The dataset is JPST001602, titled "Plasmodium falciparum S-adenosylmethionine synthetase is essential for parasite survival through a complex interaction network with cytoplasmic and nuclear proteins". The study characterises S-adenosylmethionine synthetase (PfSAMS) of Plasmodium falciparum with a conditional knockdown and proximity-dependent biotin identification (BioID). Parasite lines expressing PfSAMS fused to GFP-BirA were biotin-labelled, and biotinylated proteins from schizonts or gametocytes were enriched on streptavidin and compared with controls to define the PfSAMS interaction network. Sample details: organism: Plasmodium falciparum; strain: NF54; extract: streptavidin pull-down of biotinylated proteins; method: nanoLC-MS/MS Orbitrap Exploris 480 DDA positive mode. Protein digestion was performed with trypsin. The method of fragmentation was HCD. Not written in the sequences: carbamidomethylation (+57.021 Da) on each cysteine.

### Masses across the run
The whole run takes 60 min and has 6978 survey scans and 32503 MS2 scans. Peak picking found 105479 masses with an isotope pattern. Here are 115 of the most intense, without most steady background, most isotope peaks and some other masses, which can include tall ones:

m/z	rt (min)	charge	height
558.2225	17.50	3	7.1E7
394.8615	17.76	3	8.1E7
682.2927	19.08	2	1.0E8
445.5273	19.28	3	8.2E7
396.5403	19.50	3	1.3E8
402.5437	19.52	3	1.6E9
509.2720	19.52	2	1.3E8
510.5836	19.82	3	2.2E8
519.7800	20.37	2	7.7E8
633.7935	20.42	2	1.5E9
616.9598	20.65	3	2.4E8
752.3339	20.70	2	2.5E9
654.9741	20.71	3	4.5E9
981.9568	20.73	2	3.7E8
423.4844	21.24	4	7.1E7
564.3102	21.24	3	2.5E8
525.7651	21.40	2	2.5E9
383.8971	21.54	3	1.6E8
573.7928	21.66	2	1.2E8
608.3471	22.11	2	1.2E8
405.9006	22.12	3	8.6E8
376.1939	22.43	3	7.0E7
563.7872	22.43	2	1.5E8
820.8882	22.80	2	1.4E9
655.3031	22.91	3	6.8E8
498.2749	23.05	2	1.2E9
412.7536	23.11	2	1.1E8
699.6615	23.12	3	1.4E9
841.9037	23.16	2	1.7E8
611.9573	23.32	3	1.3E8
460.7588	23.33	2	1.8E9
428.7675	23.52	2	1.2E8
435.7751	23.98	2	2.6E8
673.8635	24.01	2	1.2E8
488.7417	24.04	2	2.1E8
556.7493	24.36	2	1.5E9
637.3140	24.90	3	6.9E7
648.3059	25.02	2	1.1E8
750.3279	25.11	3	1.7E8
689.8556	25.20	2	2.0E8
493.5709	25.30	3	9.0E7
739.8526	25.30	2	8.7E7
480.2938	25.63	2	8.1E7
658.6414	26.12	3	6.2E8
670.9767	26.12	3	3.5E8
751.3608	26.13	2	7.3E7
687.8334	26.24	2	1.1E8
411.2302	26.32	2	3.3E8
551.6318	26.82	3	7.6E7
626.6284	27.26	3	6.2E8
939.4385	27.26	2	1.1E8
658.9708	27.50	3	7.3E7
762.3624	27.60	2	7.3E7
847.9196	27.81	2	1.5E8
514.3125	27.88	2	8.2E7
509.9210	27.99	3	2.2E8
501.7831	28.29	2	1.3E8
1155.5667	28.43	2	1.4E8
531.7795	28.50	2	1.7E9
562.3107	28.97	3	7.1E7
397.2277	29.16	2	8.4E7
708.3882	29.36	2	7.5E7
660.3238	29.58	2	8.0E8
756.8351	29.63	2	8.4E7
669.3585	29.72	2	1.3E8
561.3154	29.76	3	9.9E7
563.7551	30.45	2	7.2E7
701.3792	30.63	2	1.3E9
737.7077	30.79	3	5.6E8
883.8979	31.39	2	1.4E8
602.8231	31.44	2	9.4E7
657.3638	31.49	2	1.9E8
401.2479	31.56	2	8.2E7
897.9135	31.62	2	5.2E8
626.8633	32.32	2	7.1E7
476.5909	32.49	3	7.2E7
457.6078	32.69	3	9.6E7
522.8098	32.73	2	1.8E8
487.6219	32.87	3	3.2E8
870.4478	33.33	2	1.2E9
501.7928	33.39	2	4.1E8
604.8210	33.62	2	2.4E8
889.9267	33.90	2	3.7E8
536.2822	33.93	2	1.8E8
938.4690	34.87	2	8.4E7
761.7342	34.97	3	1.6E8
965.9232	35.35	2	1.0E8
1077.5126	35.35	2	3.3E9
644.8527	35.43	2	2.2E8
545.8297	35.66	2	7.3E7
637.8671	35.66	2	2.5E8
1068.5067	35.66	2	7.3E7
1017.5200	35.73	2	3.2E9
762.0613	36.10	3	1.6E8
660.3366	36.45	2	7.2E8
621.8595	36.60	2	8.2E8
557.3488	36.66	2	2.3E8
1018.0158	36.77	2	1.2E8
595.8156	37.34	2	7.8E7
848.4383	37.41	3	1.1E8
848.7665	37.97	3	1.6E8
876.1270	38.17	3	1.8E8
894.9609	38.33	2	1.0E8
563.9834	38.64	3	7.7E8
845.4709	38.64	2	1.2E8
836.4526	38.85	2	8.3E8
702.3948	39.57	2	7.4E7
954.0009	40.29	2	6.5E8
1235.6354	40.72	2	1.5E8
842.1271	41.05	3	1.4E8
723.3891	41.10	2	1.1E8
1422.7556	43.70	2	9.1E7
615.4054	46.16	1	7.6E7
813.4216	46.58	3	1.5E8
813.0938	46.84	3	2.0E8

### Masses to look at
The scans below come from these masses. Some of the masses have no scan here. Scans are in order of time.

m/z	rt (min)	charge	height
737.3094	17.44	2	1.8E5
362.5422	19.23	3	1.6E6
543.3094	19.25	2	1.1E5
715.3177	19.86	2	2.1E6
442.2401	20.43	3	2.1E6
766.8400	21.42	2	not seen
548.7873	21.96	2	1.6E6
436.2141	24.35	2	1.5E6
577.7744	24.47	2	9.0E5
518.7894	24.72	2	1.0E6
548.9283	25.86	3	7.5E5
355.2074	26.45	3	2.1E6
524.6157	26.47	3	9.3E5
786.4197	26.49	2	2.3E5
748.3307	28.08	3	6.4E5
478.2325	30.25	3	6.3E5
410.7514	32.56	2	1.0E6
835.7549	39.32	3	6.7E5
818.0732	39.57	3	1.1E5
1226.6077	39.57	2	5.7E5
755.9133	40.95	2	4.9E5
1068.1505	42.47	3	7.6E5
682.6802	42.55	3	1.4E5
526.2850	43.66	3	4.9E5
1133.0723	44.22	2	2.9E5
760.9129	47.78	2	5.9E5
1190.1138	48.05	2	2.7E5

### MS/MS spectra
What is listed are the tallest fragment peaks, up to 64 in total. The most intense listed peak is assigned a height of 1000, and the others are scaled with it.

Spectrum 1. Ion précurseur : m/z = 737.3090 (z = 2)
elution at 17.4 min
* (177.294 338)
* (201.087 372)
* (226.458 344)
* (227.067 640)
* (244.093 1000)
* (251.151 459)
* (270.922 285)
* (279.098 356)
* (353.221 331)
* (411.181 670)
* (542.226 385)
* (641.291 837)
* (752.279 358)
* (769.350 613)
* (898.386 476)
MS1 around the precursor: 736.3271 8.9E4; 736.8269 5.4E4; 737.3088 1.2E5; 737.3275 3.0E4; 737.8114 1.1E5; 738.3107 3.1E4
Ranked matches:
#1 LHCMVQEQDAEN, confident, 99%
Interpreted peaks: 251.15 = b2 | 411.18 = b3 | 542.23 = b4 | 641.29 = b5 | 769.35 = b6 | 898.39 = b7 | 244.09 = y2-H2O | 201.09 = int(AE)

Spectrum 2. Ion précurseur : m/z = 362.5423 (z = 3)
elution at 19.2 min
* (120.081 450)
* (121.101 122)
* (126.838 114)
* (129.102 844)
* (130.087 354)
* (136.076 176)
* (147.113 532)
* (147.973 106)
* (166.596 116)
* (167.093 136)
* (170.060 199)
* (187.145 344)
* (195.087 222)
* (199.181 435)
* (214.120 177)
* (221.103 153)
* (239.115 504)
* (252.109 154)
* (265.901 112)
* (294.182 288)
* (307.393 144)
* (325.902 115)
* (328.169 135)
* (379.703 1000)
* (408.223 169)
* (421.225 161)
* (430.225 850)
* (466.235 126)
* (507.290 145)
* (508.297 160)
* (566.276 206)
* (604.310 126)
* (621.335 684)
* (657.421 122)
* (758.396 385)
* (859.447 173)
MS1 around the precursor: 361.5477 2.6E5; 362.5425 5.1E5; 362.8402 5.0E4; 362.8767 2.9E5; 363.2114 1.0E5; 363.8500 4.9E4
Ranked matches:
#1 IITHNVNFK, confident, 99%
Interpreted peaks: 147.11 = y1 | 294.18 = y2 | 408.22 = y3 | 507.29 = y4 | 621.34 = y5 | 758.40 = y6 | 379.70 = y6++ | 859.45 = y7 | 430.23 = y7++ | 129.10 = y1-H2O | 130.09 = y1-NH3 | 604.31 = y5-NH3 | 421.23 = y7-H2O++ | 199.18 = a2 | 214.12 = int(NV) | 221.10 = int(TH-H2O) | 239.12 = int(TH) | 252.11 = int(HN) | 120.08 = imm F

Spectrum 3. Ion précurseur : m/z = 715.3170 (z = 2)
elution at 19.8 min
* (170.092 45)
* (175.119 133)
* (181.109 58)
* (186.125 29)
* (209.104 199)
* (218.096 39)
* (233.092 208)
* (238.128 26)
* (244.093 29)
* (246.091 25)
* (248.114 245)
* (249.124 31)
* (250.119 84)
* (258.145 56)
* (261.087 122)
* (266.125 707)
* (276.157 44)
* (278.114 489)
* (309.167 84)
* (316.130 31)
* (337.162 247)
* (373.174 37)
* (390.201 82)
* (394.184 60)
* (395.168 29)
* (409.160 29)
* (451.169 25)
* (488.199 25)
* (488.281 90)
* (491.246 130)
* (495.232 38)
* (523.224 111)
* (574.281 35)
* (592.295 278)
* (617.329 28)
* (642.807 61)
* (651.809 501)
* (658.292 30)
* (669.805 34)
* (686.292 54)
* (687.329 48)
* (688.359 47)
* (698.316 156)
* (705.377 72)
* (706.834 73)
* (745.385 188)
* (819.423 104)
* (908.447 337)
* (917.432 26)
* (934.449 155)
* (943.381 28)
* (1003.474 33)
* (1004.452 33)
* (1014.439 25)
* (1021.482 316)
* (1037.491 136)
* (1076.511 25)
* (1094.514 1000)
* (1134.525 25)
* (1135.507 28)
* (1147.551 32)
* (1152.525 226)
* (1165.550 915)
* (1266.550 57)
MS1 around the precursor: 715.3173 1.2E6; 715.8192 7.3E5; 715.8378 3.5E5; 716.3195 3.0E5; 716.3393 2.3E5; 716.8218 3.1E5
Ranked matches:
#1 YNMSDNITTNEK, confident, 99%
Interpreted peaks: 276.16 = y2 | 390.20 = y3 | 491.25 = y4 | 592.30 = y5 | 705.38 = y6 | 819.42 = y7 | 934.45 = y8 | 1021.48 = y9 | 1152.53 = y10 | 278.11 = b2 | 409.16 = b3 | 258.15 = y2-H2O | 373.17 = y3-NH3 | 574.28 = y5-H2O | 688.36 = y6-NH3 | 917.43 = y8-NH3 | 1003.47 = y9-H2O | 1004.45 = y9-NH3 | 1135.51 = y10-NH3 | 261.09 = b2-NH3 | 250.12 = a2

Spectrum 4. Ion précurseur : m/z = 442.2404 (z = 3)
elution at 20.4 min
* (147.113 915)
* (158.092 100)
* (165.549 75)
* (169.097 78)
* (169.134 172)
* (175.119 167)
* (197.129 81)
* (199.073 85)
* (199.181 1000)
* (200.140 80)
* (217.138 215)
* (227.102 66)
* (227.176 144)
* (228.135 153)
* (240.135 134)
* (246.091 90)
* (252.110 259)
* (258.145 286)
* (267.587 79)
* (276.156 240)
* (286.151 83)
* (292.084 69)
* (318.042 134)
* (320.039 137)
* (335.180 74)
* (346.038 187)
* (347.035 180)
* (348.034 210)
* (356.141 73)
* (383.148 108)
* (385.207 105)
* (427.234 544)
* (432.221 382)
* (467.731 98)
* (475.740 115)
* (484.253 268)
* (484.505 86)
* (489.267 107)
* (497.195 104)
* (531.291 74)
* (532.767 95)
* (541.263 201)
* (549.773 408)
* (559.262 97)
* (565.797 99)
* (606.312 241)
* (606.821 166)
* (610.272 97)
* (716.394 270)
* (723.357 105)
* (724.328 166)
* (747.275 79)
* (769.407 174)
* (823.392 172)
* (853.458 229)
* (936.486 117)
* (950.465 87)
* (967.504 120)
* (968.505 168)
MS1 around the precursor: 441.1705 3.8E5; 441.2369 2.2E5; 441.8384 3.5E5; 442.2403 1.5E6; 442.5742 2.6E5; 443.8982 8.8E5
Ranked matches:
#1 IIMNHNINVEK, confident, 99%
Interpreted peaks: 147.11 = y1 | 276.16 = y2 | 489.27 = y4 | 716.39 = y6 | 853.46 = y7 | 427.23 = y7++ | 967.50 = y8 | 484.25 = y8++ | 549.77 = y9++ | 606.31 = y10++ | 227.18 = b2 | 723.36 = b6 | 258.15 = y2-H2O | 950.47 = y8-NH3 | 541.26 = y9-NH3++ | 199.18 = a2 | 200.14 = int(NI-CO) | 228.14 = int(NI) | 246.09 = int(MN) | 252.11 = int(NH) | 383.15 = int(MNH) | 497.20 = int(MNHN)

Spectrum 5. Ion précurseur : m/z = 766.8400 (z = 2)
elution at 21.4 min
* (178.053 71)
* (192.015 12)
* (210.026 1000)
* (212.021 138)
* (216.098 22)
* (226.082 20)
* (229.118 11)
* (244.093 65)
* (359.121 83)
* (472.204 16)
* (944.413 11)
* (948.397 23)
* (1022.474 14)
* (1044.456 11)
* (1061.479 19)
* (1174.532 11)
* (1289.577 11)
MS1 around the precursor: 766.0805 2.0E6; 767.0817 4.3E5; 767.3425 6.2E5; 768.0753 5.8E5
Ranked matches:
#1 NEDIIDNEKDDNV, fairly confident, 90%
Interpreted peaks: 948.40 = y8 | 1061.48 = y9 | 1289.58 = y11 | 244.09 = b2 | 359.12 = b3 | 472.20 = b4 | 1044.46 = y9-NH3 | 226.08 = b2-H2O | 216.10 = a2

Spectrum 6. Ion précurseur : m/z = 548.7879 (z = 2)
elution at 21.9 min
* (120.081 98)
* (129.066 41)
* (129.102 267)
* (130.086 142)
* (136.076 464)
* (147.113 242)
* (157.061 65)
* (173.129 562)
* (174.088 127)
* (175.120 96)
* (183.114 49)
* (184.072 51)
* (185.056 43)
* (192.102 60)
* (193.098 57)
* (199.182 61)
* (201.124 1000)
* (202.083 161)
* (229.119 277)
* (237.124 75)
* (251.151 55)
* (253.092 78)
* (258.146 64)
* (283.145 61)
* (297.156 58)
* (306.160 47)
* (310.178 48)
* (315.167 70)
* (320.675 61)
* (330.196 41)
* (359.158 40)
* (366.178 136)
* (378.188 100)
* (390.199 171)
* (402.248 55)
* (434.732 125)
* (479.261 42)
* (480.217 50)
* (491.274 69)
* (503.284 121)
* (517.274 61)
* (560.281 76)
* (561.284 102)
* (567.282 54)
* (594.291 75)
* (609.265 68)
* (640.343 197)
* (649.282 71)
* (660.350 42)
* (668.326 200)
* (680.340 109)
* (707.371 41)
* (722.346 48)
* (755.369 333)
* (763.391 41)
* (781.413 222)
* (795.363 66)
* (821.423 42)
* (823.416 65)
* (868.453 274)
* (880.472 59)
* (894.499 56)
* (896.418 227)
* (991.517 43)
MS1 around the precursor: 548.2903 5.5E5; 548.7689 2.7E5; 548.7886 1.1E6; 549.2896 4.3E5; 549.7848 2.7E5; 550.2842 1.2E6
Ranked matches:
#1 DLIDHINEK, confident, 99%
Interpreted peaks: 147.11 = y1 | 390.20 = y3 | 503.28 = y4 | 640.34 = y5 | 320.68 = y5++ | 755.37 = y6 | 378.19 = y6++ | 868.45 = y7 | 434.73 = y7++ | 491.27 = y8++ | 229.12 = b2 | 594.29 = b5 | 707.37 = b6 | 821.42 = b7 | 129.10 = y1-H2O | 130.09 = y1-NH3 | 258.15 = y2-H2O | 201.12 = a2 | 251.15 = int(HI) | 253.09 = int(DH) | 366.18 = int(IDH) | 479.26 = int(LIDH) | 480.22 = int(DHIN)

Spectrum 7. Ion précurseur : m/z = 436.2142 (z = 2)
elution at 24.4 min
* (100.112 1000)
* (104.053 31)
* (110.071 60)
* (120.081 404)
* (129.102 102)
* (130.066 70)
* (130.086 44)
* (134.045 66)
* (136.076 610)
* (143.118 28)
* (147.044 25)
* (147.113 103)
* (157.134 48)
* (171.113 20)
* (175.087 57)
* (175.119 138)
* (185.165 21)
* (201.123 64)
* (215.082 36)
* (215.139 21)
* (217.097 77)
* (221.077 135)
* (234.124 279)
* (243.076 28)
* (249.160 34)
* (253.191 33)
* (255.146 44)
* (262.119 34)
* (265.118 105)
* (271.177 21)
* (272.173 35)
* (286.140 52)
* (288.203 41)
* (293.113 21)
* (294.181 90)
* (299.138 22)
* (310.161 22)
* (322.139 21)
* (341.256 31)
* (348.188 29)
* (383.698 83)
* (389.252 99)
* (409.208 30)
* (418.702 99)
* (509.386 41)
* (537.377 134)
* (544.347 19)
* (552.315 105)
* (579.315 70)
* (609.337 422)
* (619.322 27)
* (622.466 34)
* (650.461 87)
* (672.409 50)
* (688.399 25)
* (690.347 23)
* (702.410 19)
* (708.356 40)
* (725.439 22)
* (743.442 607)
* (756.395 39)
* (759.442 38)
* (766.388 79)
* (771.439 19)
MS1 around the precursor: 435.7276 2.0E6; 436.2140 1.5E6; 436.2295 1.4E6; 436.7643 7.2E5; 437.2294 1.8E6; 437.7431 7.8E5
Ranked matches:
#1 YEGIDFK, confident, 98%
Interpreted peaks: 147.11 = y1 | 294.18 = y2 | 409.21 = y3 | 579.32 = y5 | 708.36 = y6 | 293.11 = b2 | 129.10 = y1-H2O | 130.09 = y1-NH3 | 690.35 = y6-H2O | 265.12 = a2 | 322.14 = a3 | 286.14 = int(GID) | 120.08 = imm F | 136.08 = imm Y

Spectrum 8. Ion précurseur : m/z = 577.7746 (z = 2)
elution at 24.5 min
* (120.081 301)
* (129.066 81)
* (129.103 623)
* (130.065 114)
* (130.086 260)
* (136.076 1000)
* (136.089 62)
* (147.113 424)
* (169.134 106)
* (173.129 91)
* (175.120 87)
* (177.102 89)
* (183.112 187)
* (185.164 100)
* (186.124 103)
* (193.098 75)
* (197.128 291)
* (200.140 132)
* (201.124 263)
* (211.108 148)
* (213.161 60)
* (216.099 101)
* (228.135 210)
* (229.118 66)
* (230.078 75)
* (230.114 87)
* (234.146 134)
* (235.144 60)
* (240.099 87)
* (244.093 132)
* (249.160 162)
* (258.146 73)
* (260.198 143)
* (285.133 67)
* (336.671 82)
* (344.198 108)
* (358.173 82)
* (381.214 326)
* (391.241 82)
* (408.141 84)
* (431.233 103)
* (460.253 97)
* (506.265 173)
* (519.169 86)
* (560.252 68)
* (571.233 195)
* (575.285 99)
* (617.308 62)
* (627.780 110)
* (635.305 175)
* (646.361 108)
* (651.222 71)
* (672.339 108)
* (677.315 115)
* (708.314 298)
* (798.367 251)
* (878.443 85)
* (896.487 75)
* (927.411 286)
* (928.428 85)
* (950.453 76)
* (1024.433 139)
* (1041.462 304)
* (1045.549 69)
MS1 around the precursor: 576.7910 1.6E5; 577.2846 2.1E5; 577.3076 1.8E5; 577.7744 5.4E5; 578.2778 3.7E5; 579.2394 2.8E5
Ranked matches:
#1 INEYEDMIK, confident, 99%
Interpreted peaks: 147.11 = y1 | 260.20 = y2 | 391.24 = y3 | 506.27 = y4 | 635.31 = y5 | 798.37 = y6 | 927.41 = y7 | 1041.46 = y8 | 228.14 = b2 | 129.10 = y1-H2O | 130.09 = y1-NH3 | 617.31 = y5-H2O | 1024.43 = y8-NH3 | 211.11 = b2-NH3 | 200.14 = a2 | 408.14 = int(YED) | 136.08 = imm Y

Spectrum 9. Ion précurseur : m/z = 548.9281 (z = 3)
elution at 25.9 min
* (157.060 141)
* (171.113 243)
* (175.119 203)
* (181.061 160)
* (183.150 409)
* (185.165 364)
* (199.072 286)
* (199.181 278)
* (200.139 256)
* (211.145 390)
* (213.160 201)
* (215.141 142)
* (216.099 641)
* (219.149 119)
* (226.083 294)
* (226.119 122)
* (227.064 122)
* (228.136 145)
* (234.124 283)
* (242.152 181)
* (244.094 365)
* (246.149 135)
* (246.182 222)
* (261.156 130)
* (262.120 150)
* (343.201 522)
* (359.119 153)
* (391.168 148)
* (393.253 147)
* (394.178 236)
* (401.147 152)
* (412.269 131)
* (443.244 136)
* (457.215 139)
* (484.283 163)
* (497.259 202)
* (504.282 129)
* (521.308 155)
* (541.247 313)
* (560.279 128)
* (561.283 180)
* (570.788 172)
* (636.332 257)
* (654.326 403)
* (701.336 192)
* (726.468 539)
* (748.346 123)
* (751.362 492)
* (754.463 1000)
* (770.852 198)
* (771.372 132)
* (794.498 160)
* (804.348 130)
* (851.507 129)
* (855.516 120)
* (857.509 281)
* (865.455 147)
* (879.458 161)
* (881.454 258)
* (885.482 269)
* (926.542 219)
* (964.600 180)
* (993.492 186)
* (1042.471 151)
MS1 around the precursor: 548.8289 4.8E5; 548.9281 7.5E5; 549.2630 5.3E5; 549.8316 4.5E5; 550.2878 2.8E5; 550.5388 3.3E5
Ranked matches:
#1 NENFFNKDDQFVK, confident, 99%
Interpreted peaks: 246.18 = y2 | 393.25 = y3 | 521.31 = y4 | 261.16 = y4++ | 636.33 = y5 | 751.36 = y6 | 879.46 = y7 | 993.49 = y8 | 497.26 = y8++ | 570.79 = y9++ | 701.34 = y11++ | 244.09 = b2 | 504.28 = y4-NH3 | 226.08 = b2-H2O | 227.06 = b2-NH3 | 216.10 = a2 | 359.12 = int(DDQ)

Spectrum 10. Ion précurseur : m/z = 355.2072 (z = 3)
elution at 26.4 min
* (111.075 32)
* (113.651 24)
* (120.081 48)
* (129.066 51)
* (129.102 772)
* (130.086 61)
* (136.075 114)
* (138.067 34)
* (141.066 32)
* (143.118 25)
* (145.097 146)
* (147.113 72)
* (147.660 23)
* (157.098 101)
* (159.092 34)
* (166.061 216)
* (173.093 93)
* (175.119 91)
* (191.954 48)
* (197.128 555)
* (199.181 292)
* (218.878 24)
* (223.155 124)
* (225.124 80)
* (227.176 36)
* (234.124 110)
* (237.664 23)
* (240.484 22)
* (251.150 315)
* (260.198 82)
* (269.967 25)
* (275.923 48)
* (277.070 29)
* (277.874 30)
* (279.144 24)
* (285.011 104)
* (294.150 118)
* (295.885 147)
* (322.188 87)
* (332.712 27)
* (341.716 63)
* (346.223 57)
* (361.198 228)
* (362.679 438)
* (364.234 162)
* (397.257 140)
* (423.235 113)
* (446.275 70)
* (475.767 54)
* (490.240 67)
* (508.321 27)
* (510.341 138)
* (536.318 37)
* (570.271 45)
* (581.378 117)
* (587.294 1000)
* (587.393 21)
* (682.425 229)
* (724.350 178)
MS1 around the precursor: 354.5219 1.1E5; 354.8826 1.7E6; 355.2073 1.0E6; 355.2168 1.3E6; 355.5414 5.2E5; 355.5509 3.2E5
Ranked matches:
#1 ILIHPEWR, confident, 99%
Interpreted peaks: 175.12 = y1 | 361.20 = y2 | 490.24 = y3 | 587.29 = y4 | 294.15 = y4++ | 724.35 = y5 | 362.68 = y5++ | 475.77 = y7++ | 227.18 = b2 | 570.27 = y4-NH3 | 199.18 = a2 | 364.23 = int(LIH) | 159.09 = imm W

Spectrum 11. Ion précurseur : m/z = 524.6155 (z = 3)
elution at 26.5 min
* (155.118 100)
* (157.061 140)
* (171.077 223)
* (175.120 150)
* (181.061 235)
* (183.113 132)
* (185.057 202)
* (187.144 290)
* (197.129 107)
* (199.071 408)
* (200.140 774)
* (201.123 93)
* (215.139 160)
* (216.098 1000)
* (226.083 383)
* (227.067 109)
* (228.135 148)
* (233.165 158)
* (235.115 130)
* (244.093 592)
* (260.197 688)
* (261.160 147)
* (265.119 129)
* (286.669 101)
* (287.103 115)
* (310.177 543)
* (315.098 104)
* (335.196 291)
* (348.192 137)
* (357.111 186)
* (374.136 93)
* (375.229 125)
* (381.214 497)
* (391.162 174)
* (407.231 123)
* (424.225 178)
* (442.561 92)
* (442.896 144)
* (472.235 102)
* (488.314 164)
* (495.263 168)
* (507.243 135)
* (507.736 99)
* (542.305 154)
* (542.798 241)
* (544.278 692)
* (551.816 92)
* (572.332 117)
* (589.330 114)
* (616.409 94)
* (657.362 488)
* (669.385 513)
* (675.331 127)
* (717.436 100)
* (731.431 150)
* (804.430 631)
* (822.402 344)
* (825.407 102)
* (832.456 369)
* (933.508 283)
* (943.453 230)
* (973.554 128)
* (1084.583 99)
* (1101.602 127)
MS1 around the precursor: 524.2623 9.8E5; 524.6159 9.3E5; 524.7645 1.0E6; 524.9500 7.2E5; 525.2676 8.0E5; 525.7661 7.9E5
Ranked matches:
#1 NENIQEIDKIDLK, confident, 99%
Interpreted peaks: 260.20 = y2 | 375.23 = y3 | 488.31 = y4 | 616.41 = y5 | 731.43 = y6 | 973.55 = y8 | 1101.60 = y9 | 244.09 = b2 | 1084.58 = y9-NH3 | 542.31 = y9-H2O++ | 542.80 = y9-NH3++ | 226.08 = b2-H2O | 227.07 = b2-NH3 | 216.10 = a2

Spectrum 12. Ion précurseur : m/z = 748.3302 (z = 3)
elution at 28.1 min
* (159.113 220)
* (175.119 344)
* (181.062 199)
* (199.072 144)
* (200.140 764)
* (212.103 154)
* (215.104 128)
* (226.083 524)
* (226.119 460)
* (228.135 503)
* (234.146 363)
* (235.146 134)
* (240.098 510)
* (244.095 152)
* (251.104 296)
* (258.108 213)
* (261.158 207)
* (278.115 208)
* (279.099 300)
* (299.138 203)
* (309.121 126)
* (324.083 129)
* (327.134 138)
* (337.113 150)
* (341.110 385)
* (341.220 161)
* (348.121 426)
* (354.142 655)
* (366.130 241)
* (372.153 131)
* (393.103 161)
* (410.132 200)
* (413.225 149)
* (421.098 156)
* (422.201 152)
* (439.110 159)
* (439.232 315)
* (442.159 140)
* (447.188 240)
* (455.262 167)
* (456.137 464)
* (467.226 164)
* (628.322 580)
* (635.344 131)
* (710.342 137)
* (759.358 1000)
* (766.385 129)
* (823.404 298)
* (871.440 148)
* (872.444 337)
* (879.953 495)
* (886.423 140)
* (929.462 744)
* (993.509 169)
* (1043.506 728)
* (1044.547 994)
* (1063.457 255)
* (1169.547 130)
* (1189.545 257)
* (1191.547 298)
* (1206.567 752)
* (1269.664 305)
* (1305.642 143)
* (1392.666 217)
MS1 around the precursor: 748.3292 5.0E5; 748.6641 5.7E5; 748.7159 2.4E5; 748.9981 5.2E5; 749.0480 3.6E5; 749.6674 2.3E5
Ranked matches:
#1 ENDDVDYSVYNGIMTNTHR, confident, 99%
Interpreted peaks: 175.12 = y1 | 413.23 = y3 | 628.32 = y5 | 759.36 = y6 | 872.44 = y7 | 929.46 = y8 | 1043.51 = y9 | 1206.57 = y10 | 1305.64 = y11 | 1392.67 = y12 | 244.10 = b2 | 1189.55 = y10-NH3 | 226.08 = b2-H2O | 341.11 = b3-H2O | 456.14 = b4-H2O | 348.12 = int(DYS-H2O) | 366.13 = int(DYS)

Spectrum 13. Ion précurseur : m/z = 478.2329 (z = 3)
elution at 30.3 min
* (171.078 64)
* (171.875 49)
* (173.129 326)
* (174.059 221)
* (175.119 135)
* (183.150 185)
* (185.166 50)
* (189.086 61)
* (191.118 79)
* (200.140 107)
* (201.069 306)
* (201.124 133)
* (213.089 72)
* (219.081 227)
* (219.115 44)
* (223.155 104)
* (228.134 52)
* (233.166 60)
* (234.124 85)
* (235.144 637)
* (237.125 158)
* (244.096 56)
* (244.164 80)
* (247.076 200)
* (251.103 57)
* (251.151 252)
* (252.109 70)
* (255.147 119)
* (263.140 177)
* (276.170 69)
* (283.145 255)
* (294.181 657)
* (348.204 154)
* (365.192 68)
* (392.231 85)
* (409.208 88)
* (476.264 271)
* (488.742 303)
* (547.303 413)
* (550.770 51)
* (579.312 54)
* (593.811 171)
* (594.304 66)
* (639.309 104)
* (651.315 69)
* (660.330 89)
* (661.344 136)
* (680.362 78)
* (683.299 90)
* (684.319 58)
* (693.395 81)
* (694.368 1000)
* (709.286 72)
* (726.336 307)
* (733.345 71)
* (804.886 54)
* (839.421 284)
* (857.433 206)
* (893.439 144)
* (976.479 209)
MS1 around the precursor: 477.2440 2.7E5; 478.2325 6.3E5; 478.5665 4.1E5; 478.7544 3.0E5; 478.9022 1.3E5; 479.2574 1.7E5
Ranked matches:
#1 MDPLHLSTEDFK, confident, 99%
Interpreted peaks: 294.18 = y2 | 409.21 = y3 | 639.31 = y5 | 726.34 = y6 | 839.42 = y7 | 976.48 = y8 | 488.74 = y8++ | 593.81 = y10++ | 651.32 = y11++ | 247.08 = b2 | 276.17 = y2-H2O | 219.08 = a2 | 348.20 = int(PLH)

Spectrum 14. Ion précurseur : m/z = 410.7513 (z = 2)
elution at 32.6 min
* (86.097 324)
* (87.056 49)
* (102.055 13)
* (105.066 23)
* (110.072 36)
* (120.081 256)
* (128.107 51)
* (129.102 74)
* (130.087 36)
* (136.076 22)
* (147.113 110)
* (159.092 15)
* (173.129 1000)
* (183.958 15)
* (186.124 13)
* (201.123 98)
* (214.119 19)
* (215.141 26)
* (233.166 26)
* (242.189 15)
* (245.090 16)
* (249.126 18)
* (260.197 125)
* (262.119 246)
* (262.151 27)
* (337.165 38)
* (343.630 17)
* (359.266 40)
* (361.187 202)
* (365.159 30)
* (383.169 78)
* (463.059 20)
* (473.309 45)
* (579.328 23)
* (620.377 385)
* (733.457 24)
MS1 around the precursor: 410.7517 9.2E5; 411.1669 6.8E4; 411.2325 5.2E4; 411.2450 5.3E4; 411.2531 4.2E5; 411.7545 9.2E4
Ranked matches:
#1 SIFNVLK, confident, 99%
Interpreted peaks: 147.11 = y1 | 260.20 = y2 | 359.27 = y3 | 473.31 = y4 | 620.38 = y5 | 733.46 = y6 | 201.12 = b2 | 129.10 = y1-H2O | 130.09 = y1-NH3 | 173.13 = a2 | 186.12 = int(NV-CO) | 214.12 = int(NV) | 262.12 = int(FN) | 361.19 = int(FNV) | 86.10 = imm L/I | 87.06 = imm N | 120.08 = imm F

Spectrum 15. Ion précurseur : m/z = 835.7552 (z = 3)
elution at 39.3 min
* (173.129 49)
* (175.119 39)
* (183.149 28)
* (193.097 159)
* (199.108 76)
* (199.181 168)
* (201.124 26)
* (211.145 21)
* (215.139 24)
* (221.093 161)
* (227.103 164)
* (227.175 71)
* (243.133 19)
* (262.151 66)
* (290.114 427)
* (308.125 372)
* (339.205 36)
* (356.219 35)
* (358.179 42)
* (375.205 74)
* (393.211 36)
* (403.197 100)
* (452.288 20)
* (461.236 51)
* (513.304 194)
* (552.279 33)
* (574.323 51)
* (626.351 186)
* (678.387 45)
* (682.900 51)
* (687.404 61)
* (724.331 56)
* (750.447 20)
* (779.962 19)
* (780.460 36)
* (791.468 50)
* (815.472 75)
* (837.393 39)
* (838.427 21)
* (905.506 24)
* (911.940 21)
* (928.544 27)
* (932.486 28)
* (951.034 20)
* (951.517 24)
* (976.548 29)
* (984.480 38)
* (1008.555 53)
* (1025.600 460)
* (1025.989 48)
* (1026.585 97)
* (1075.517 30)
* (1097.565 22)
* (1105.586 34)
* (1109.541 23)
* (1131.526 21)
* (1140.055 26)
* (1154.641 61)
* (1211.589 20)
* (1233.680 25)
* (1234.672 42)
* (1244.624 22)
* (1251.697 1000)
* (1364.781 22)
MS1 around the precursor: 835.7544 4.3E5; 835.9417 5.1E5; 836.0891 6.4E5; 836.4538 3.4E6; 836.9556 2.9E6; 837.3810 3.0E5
Ranked matches:
#1 LLEVGGNPDHTQFLFLGDYVDR, fairly confident, 90%
Interpreted peaks: 175.12 = y1 | 552.28 = y4 | 724.33 = y6 | 984.48 = y8 | 1097.57 = y9 | 1244.62 = y10 | 911.94 = y15++ | 1025.99 = y18++ | 1075.52 = y19++ | 1140.06 = y20++ | 227.18 = b2 | 356.22 = b3 | 1131.53 = y20-NH3++ | 199.18 = a2

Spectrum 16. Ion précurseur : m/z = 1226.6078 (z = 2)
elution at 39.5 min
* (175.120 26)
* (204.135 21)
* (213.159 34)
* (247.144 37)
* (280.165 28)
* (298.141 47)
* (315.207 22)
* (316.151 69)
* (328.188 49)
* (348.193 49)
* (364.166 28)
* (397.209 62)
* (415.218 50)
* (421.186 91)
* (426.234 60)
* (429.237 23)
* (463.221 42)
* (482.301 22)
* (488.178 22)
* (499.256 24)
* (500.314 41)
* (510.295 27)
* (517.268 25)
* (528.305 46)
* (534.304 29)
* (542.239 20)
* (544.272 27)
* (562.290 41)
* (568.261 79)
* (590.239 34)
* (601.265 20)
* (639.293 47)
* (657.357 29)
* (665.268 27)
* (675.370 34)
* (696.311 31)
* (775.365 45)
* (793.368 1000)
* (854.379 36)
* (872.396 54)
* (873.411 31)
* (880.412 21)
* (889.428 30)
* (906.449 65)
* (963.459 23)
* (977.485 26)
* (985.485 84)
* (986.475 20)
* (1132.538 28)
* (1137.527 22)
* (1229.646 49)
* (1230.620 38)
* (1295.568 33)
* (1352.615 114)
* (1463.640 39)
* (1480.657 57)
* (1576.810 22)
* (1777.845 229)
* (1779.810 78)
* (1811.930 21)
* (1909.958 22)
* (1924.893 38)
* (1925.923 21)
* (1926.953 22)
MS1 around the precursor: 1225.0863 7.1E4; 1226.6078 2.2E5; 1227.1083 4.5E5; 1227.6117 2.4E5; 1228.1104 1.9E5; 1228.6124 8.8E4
Ranked matches:
#1 VLDSLFPTVQGGTCAIPGAFGCGK, confident, 99%
Interpreted peaks: 204.14 = y2 | 364.17 = y3 | 421.19 = y4 | 568.26 = y5 | 639.29 = y6 | 696.31 = y7 | 793.37 = y8 | 906.45 = y9 | 977.49 = y10 | 1137.53 = y11 | 1295.57 = y13 | 1352.62 = y14 | 1480.66 = y15 | 1777.85 = y18 | 889.43 = y18++ | 1924.89 = y19 | 213.16 = b2 | 328.19 = b3 | 415.22 = b4 | 528.31 = b5 | 675.37 = b6 | 1463.64 = y15-NH3 | 880.41 = y18-H2O++ | 397.21 = b4-H2O | 510.30 = b5-H2O | 657.36 = b6-H2O | 298.14 = int(LDS-H2O) | 316.15 = int(LDS) | 348.19 = int(SLF) | 426.23 = int(PTVQ) | 429.24 = int(LDSL) | 463.22 = int(DSLF) | 590.24 = int(PGAFGC)

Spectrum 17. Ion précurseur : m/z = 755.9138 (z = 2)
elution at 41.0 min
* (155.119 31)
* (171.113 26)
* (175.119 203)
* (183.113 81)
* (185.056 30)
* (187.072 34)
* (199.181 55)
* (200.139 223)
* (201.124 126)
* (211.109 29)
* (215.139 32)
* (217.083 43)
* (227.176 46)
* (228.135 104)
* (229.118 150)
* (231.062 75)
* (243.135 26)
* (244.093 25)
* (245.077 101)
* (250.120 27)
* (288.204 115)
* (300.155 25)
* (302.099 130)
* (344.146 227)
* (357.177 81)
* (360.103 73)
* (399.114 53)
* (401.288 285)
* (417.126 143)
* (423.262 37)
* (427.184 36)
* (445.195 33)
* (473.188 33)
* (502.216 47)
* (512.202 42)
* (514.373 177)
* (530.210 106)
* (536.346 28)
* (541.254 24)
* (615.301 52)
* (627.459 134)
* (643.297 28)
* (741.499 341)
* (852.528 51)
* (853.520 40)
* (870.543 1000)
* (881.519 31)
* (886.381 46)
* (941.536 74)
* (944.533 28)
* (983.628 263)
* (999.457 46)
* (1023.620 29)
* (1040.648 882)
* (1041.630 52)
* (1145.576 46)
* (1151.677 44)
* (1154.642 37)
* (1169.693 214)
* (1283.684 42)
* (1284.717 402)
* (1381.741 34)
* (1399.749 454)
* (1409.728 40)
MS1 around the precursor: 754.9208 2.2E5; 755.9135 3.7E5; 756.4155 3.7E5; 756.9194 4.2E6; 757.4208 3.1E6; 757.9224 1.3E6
Ranked matches:
#1 NLENVYEILLYK, fairly confident, 90%
Interpreted peaks: 423.26 = y3 | 536.35 = y4 | 941.54 = y7 | 1154.64 = y9 | 1283.68 = y10 | 228.14 = b2 | 357.18 = b3 | 211.11 = b2-NH3 | 200.14 = a2

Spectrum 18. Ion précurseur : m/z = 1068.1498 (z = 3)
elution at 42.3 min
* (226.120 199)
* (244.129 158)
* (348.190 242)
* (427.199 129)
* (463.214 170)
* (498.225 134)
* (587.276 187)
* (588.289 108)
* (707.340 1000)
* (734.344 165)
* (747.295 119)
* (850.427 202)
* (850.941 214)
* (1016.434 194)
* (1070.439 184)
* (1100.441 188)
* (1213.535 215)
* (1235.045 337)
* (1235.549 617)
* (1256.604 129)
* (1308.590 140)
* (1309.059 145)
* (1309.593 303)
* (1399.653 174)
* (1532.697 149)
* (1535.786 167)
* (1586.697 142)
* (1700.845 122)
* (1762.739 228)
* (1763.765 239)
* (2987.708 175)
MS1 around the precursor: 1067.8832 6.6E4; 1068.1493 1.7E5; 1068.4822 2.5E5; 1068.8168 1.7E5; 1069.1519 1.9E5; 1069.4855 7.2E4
Ranked matches:
#1 AATSGQAFPQCVFDHWSVLYDDPFDSNK, fairly confident, 90%
Interpreted peaks: 348.19 = y3 | 463.21 = y4 | 707.34 = y6 | 1100.44 = y9 | 1213.54 = y10 | 1399.65 = y12 | 1235.05 = y20++ | 1308.59 = y21++ | 244.13 = b3 | 587.28 = b7 | 734.34 = b8 | 226.12 = b3-H2O | 498.23 = b6-H2O | 1235.55 = y20++ M+1

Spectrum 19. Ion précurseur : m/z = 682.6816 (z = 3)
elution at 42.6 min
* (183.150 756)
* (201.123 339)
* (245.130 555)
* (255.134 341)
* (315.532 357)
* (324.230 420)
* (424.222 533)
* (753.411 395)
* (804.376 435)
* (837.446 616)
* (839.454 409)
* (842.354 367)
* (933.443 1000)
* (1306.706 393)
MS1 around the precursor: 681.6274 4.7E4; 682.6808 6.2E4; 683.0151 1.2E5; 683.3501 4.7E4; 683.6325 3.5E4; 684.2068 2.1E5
Ranked matches:
#1 REEEIFEYISNLVYNK, fairly confident, 90%
Interpreted peaks: 424.22 = y3 | 837.45 = y7 | 804.38 = b6 | 933.44 = b7

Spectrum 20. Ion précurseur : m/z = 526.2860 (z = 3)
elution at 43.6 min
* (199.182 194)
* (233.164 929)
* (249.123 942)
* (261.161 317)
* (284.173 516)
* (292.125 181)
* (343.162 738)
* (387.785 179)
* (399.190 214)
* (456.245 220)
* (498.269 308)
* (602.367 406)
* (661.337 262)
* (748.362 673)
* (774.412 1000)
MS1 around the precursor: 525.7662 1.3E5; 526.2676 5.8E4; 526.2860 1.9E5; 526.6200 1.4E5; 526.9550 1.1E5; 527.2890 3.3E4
Ranked matches:
#1 FILNDLLSYVDHK, fairly confident, 90%
Interpreted peaks: 284.17 = y2 | 498.27 = y4 | 661.34 = y5 | 748.36 = y6 | 261.16 = b2 | 233.16 = a2 | 343.16 = int(LND) | 456.25 = int(ILND)

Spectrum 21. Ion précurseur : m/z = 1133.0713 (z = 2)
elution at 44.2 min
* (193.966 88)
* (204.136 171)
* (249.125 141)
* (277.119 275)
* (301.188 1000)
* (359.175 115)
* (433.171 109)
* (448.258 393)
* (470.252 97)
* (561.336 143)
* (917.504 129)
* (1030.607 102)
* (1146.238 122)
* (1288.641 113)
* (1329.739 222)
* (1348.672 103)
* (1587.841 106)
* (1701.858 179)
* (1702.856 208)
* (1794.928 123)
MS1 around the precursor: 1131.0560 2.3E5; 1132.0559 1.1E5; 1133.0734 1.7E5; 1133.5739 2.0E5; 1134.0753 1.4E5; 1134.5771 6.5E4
Ranked matches:
#1 FESSINEEGELIQDIIFPGK, confident, 99%
Interpreted peaks: 204.14 = y2 | 301.19 = y3 | 448.26 = y4 | 561.34 = y5 | 917.50 = y8 | 1030.61 = y9 | 1329.74 = y12 | 1587.84 = y14 | 1701.86 = y15 | 277.12 = b2 | 433.17 = b4-H2O | 249.13 = a2 | 1702.86 = y15 M+1

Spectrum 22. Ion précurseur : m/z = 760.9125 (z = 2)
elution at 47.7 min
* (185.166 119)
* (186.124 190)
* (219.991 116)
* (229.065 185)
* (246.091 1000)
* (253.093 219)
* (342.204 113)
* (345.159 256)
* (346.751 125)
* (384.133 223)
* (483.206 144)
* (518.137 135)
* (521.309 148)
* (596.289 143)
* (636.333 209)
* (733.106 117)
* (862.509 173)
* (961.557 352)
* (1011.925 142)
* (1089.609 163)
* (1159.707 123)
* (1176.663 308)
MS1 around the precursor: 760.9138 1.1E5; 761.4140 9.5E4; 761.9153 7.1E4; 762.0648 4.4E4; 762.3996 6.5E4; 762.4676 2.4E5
Ranked matches:
#1 MNVSQVILDLFNK, confident, 99%
Interpreted peaks: 521.31 = y4 | 636.33 = y5 | 862.51 = y7 | 1176.66 = y10 | 246.09 = b2 | 345.16 = b3 | 229.07 = b2-NH3 | 342.20 = int(ILD)

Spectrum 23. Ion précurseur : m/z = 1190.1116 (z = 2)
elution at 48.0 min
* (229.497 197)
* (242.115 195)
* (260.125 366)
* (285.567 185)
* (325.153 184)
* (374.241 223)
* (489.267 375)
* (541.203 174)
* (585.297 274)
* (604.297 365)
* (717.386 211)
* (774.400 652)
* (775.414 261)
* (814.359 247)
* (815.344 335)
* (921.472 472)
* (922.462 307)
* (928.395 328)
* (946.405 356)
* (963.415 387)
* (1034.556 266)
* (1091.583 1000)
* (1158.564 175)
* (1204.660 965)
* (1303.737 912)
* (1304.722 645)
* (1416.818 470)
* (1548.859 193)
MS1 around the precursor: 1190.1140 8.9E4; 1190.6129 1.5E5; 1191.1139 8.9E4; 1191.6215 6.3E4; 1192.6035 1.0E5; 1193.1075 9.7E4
Ranked matches:
#1 TGTLTEDNMIVLGLFGLDDNLK, confident, 99%
Interpreted peaks: 374.24 = y3 | 489.27 = y4 | 604.30 = y5 | 717.39 = y6 | 774.40 = y7 | 921.47 = y8 | 1034.56 = y9 | 1091.58 = y10 | 1204.66 = y11 | 1303.74 = y12 | 1416.82 = y13 | 260.13 = b3 | 963.42 = b9 | 242.12 = b3-H2O | 585.30 = b6-H2O | 814.36 = b8-H2O | 815.34 = b8-NH3

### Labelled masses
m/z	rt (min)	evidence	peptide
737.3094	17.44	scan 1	LHCMVQEQDAEN
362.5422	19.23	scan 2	IITHNVNFK
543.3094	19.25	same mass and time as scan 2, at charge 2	IITHNVNFK
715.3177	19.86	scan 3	YNMSDNITTNEK
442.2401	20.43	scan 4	IIMNHNINVEK
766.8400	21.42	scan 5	NEDIIDNEKDDNV
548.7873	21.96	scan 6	DLIDHINEK
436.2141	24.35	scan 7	YEGIDFK
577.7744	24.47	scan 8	INEYEDMIK
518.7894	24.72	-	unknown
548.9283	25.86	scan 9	NENFFNKDDQFVK
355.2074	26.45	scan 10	ILIHPEWR
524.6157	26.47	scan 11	NENIQEIDKIDLK
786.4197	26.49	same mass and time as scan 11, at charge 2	NENIQEIDKIDLK
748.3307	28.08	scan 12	ENDDVDYSVYNGIMTNTHR
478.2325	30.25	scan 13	MDPLHLSTEDFK
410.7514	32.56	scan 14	SIFNVLK
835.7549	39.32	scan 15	LLEVGGNPDHTQFLFLGDYVDR
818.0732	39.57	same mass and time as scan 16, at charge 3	VLDSLFPTVQGGTCAIPGAFGCGK
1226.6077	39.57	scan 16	VLDSLFPTVQGGTCAIPGAFGCGK
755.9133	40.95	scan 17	NLENVYEILLYK
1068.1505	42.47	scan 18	AATSGQAFPQCVFDHWSVLYDDPFDSNK
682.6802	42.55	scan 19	REEEIFEYISNLVYNK
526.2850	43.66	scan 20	FILNDLLSYVDHK
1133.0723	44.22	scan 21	FESSINEEGELIQDIIFPGK
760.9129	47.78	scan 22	MNVSQVILDLFNK
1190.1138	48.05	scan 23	TGTLTEDNMIVLGLFGLDDNLK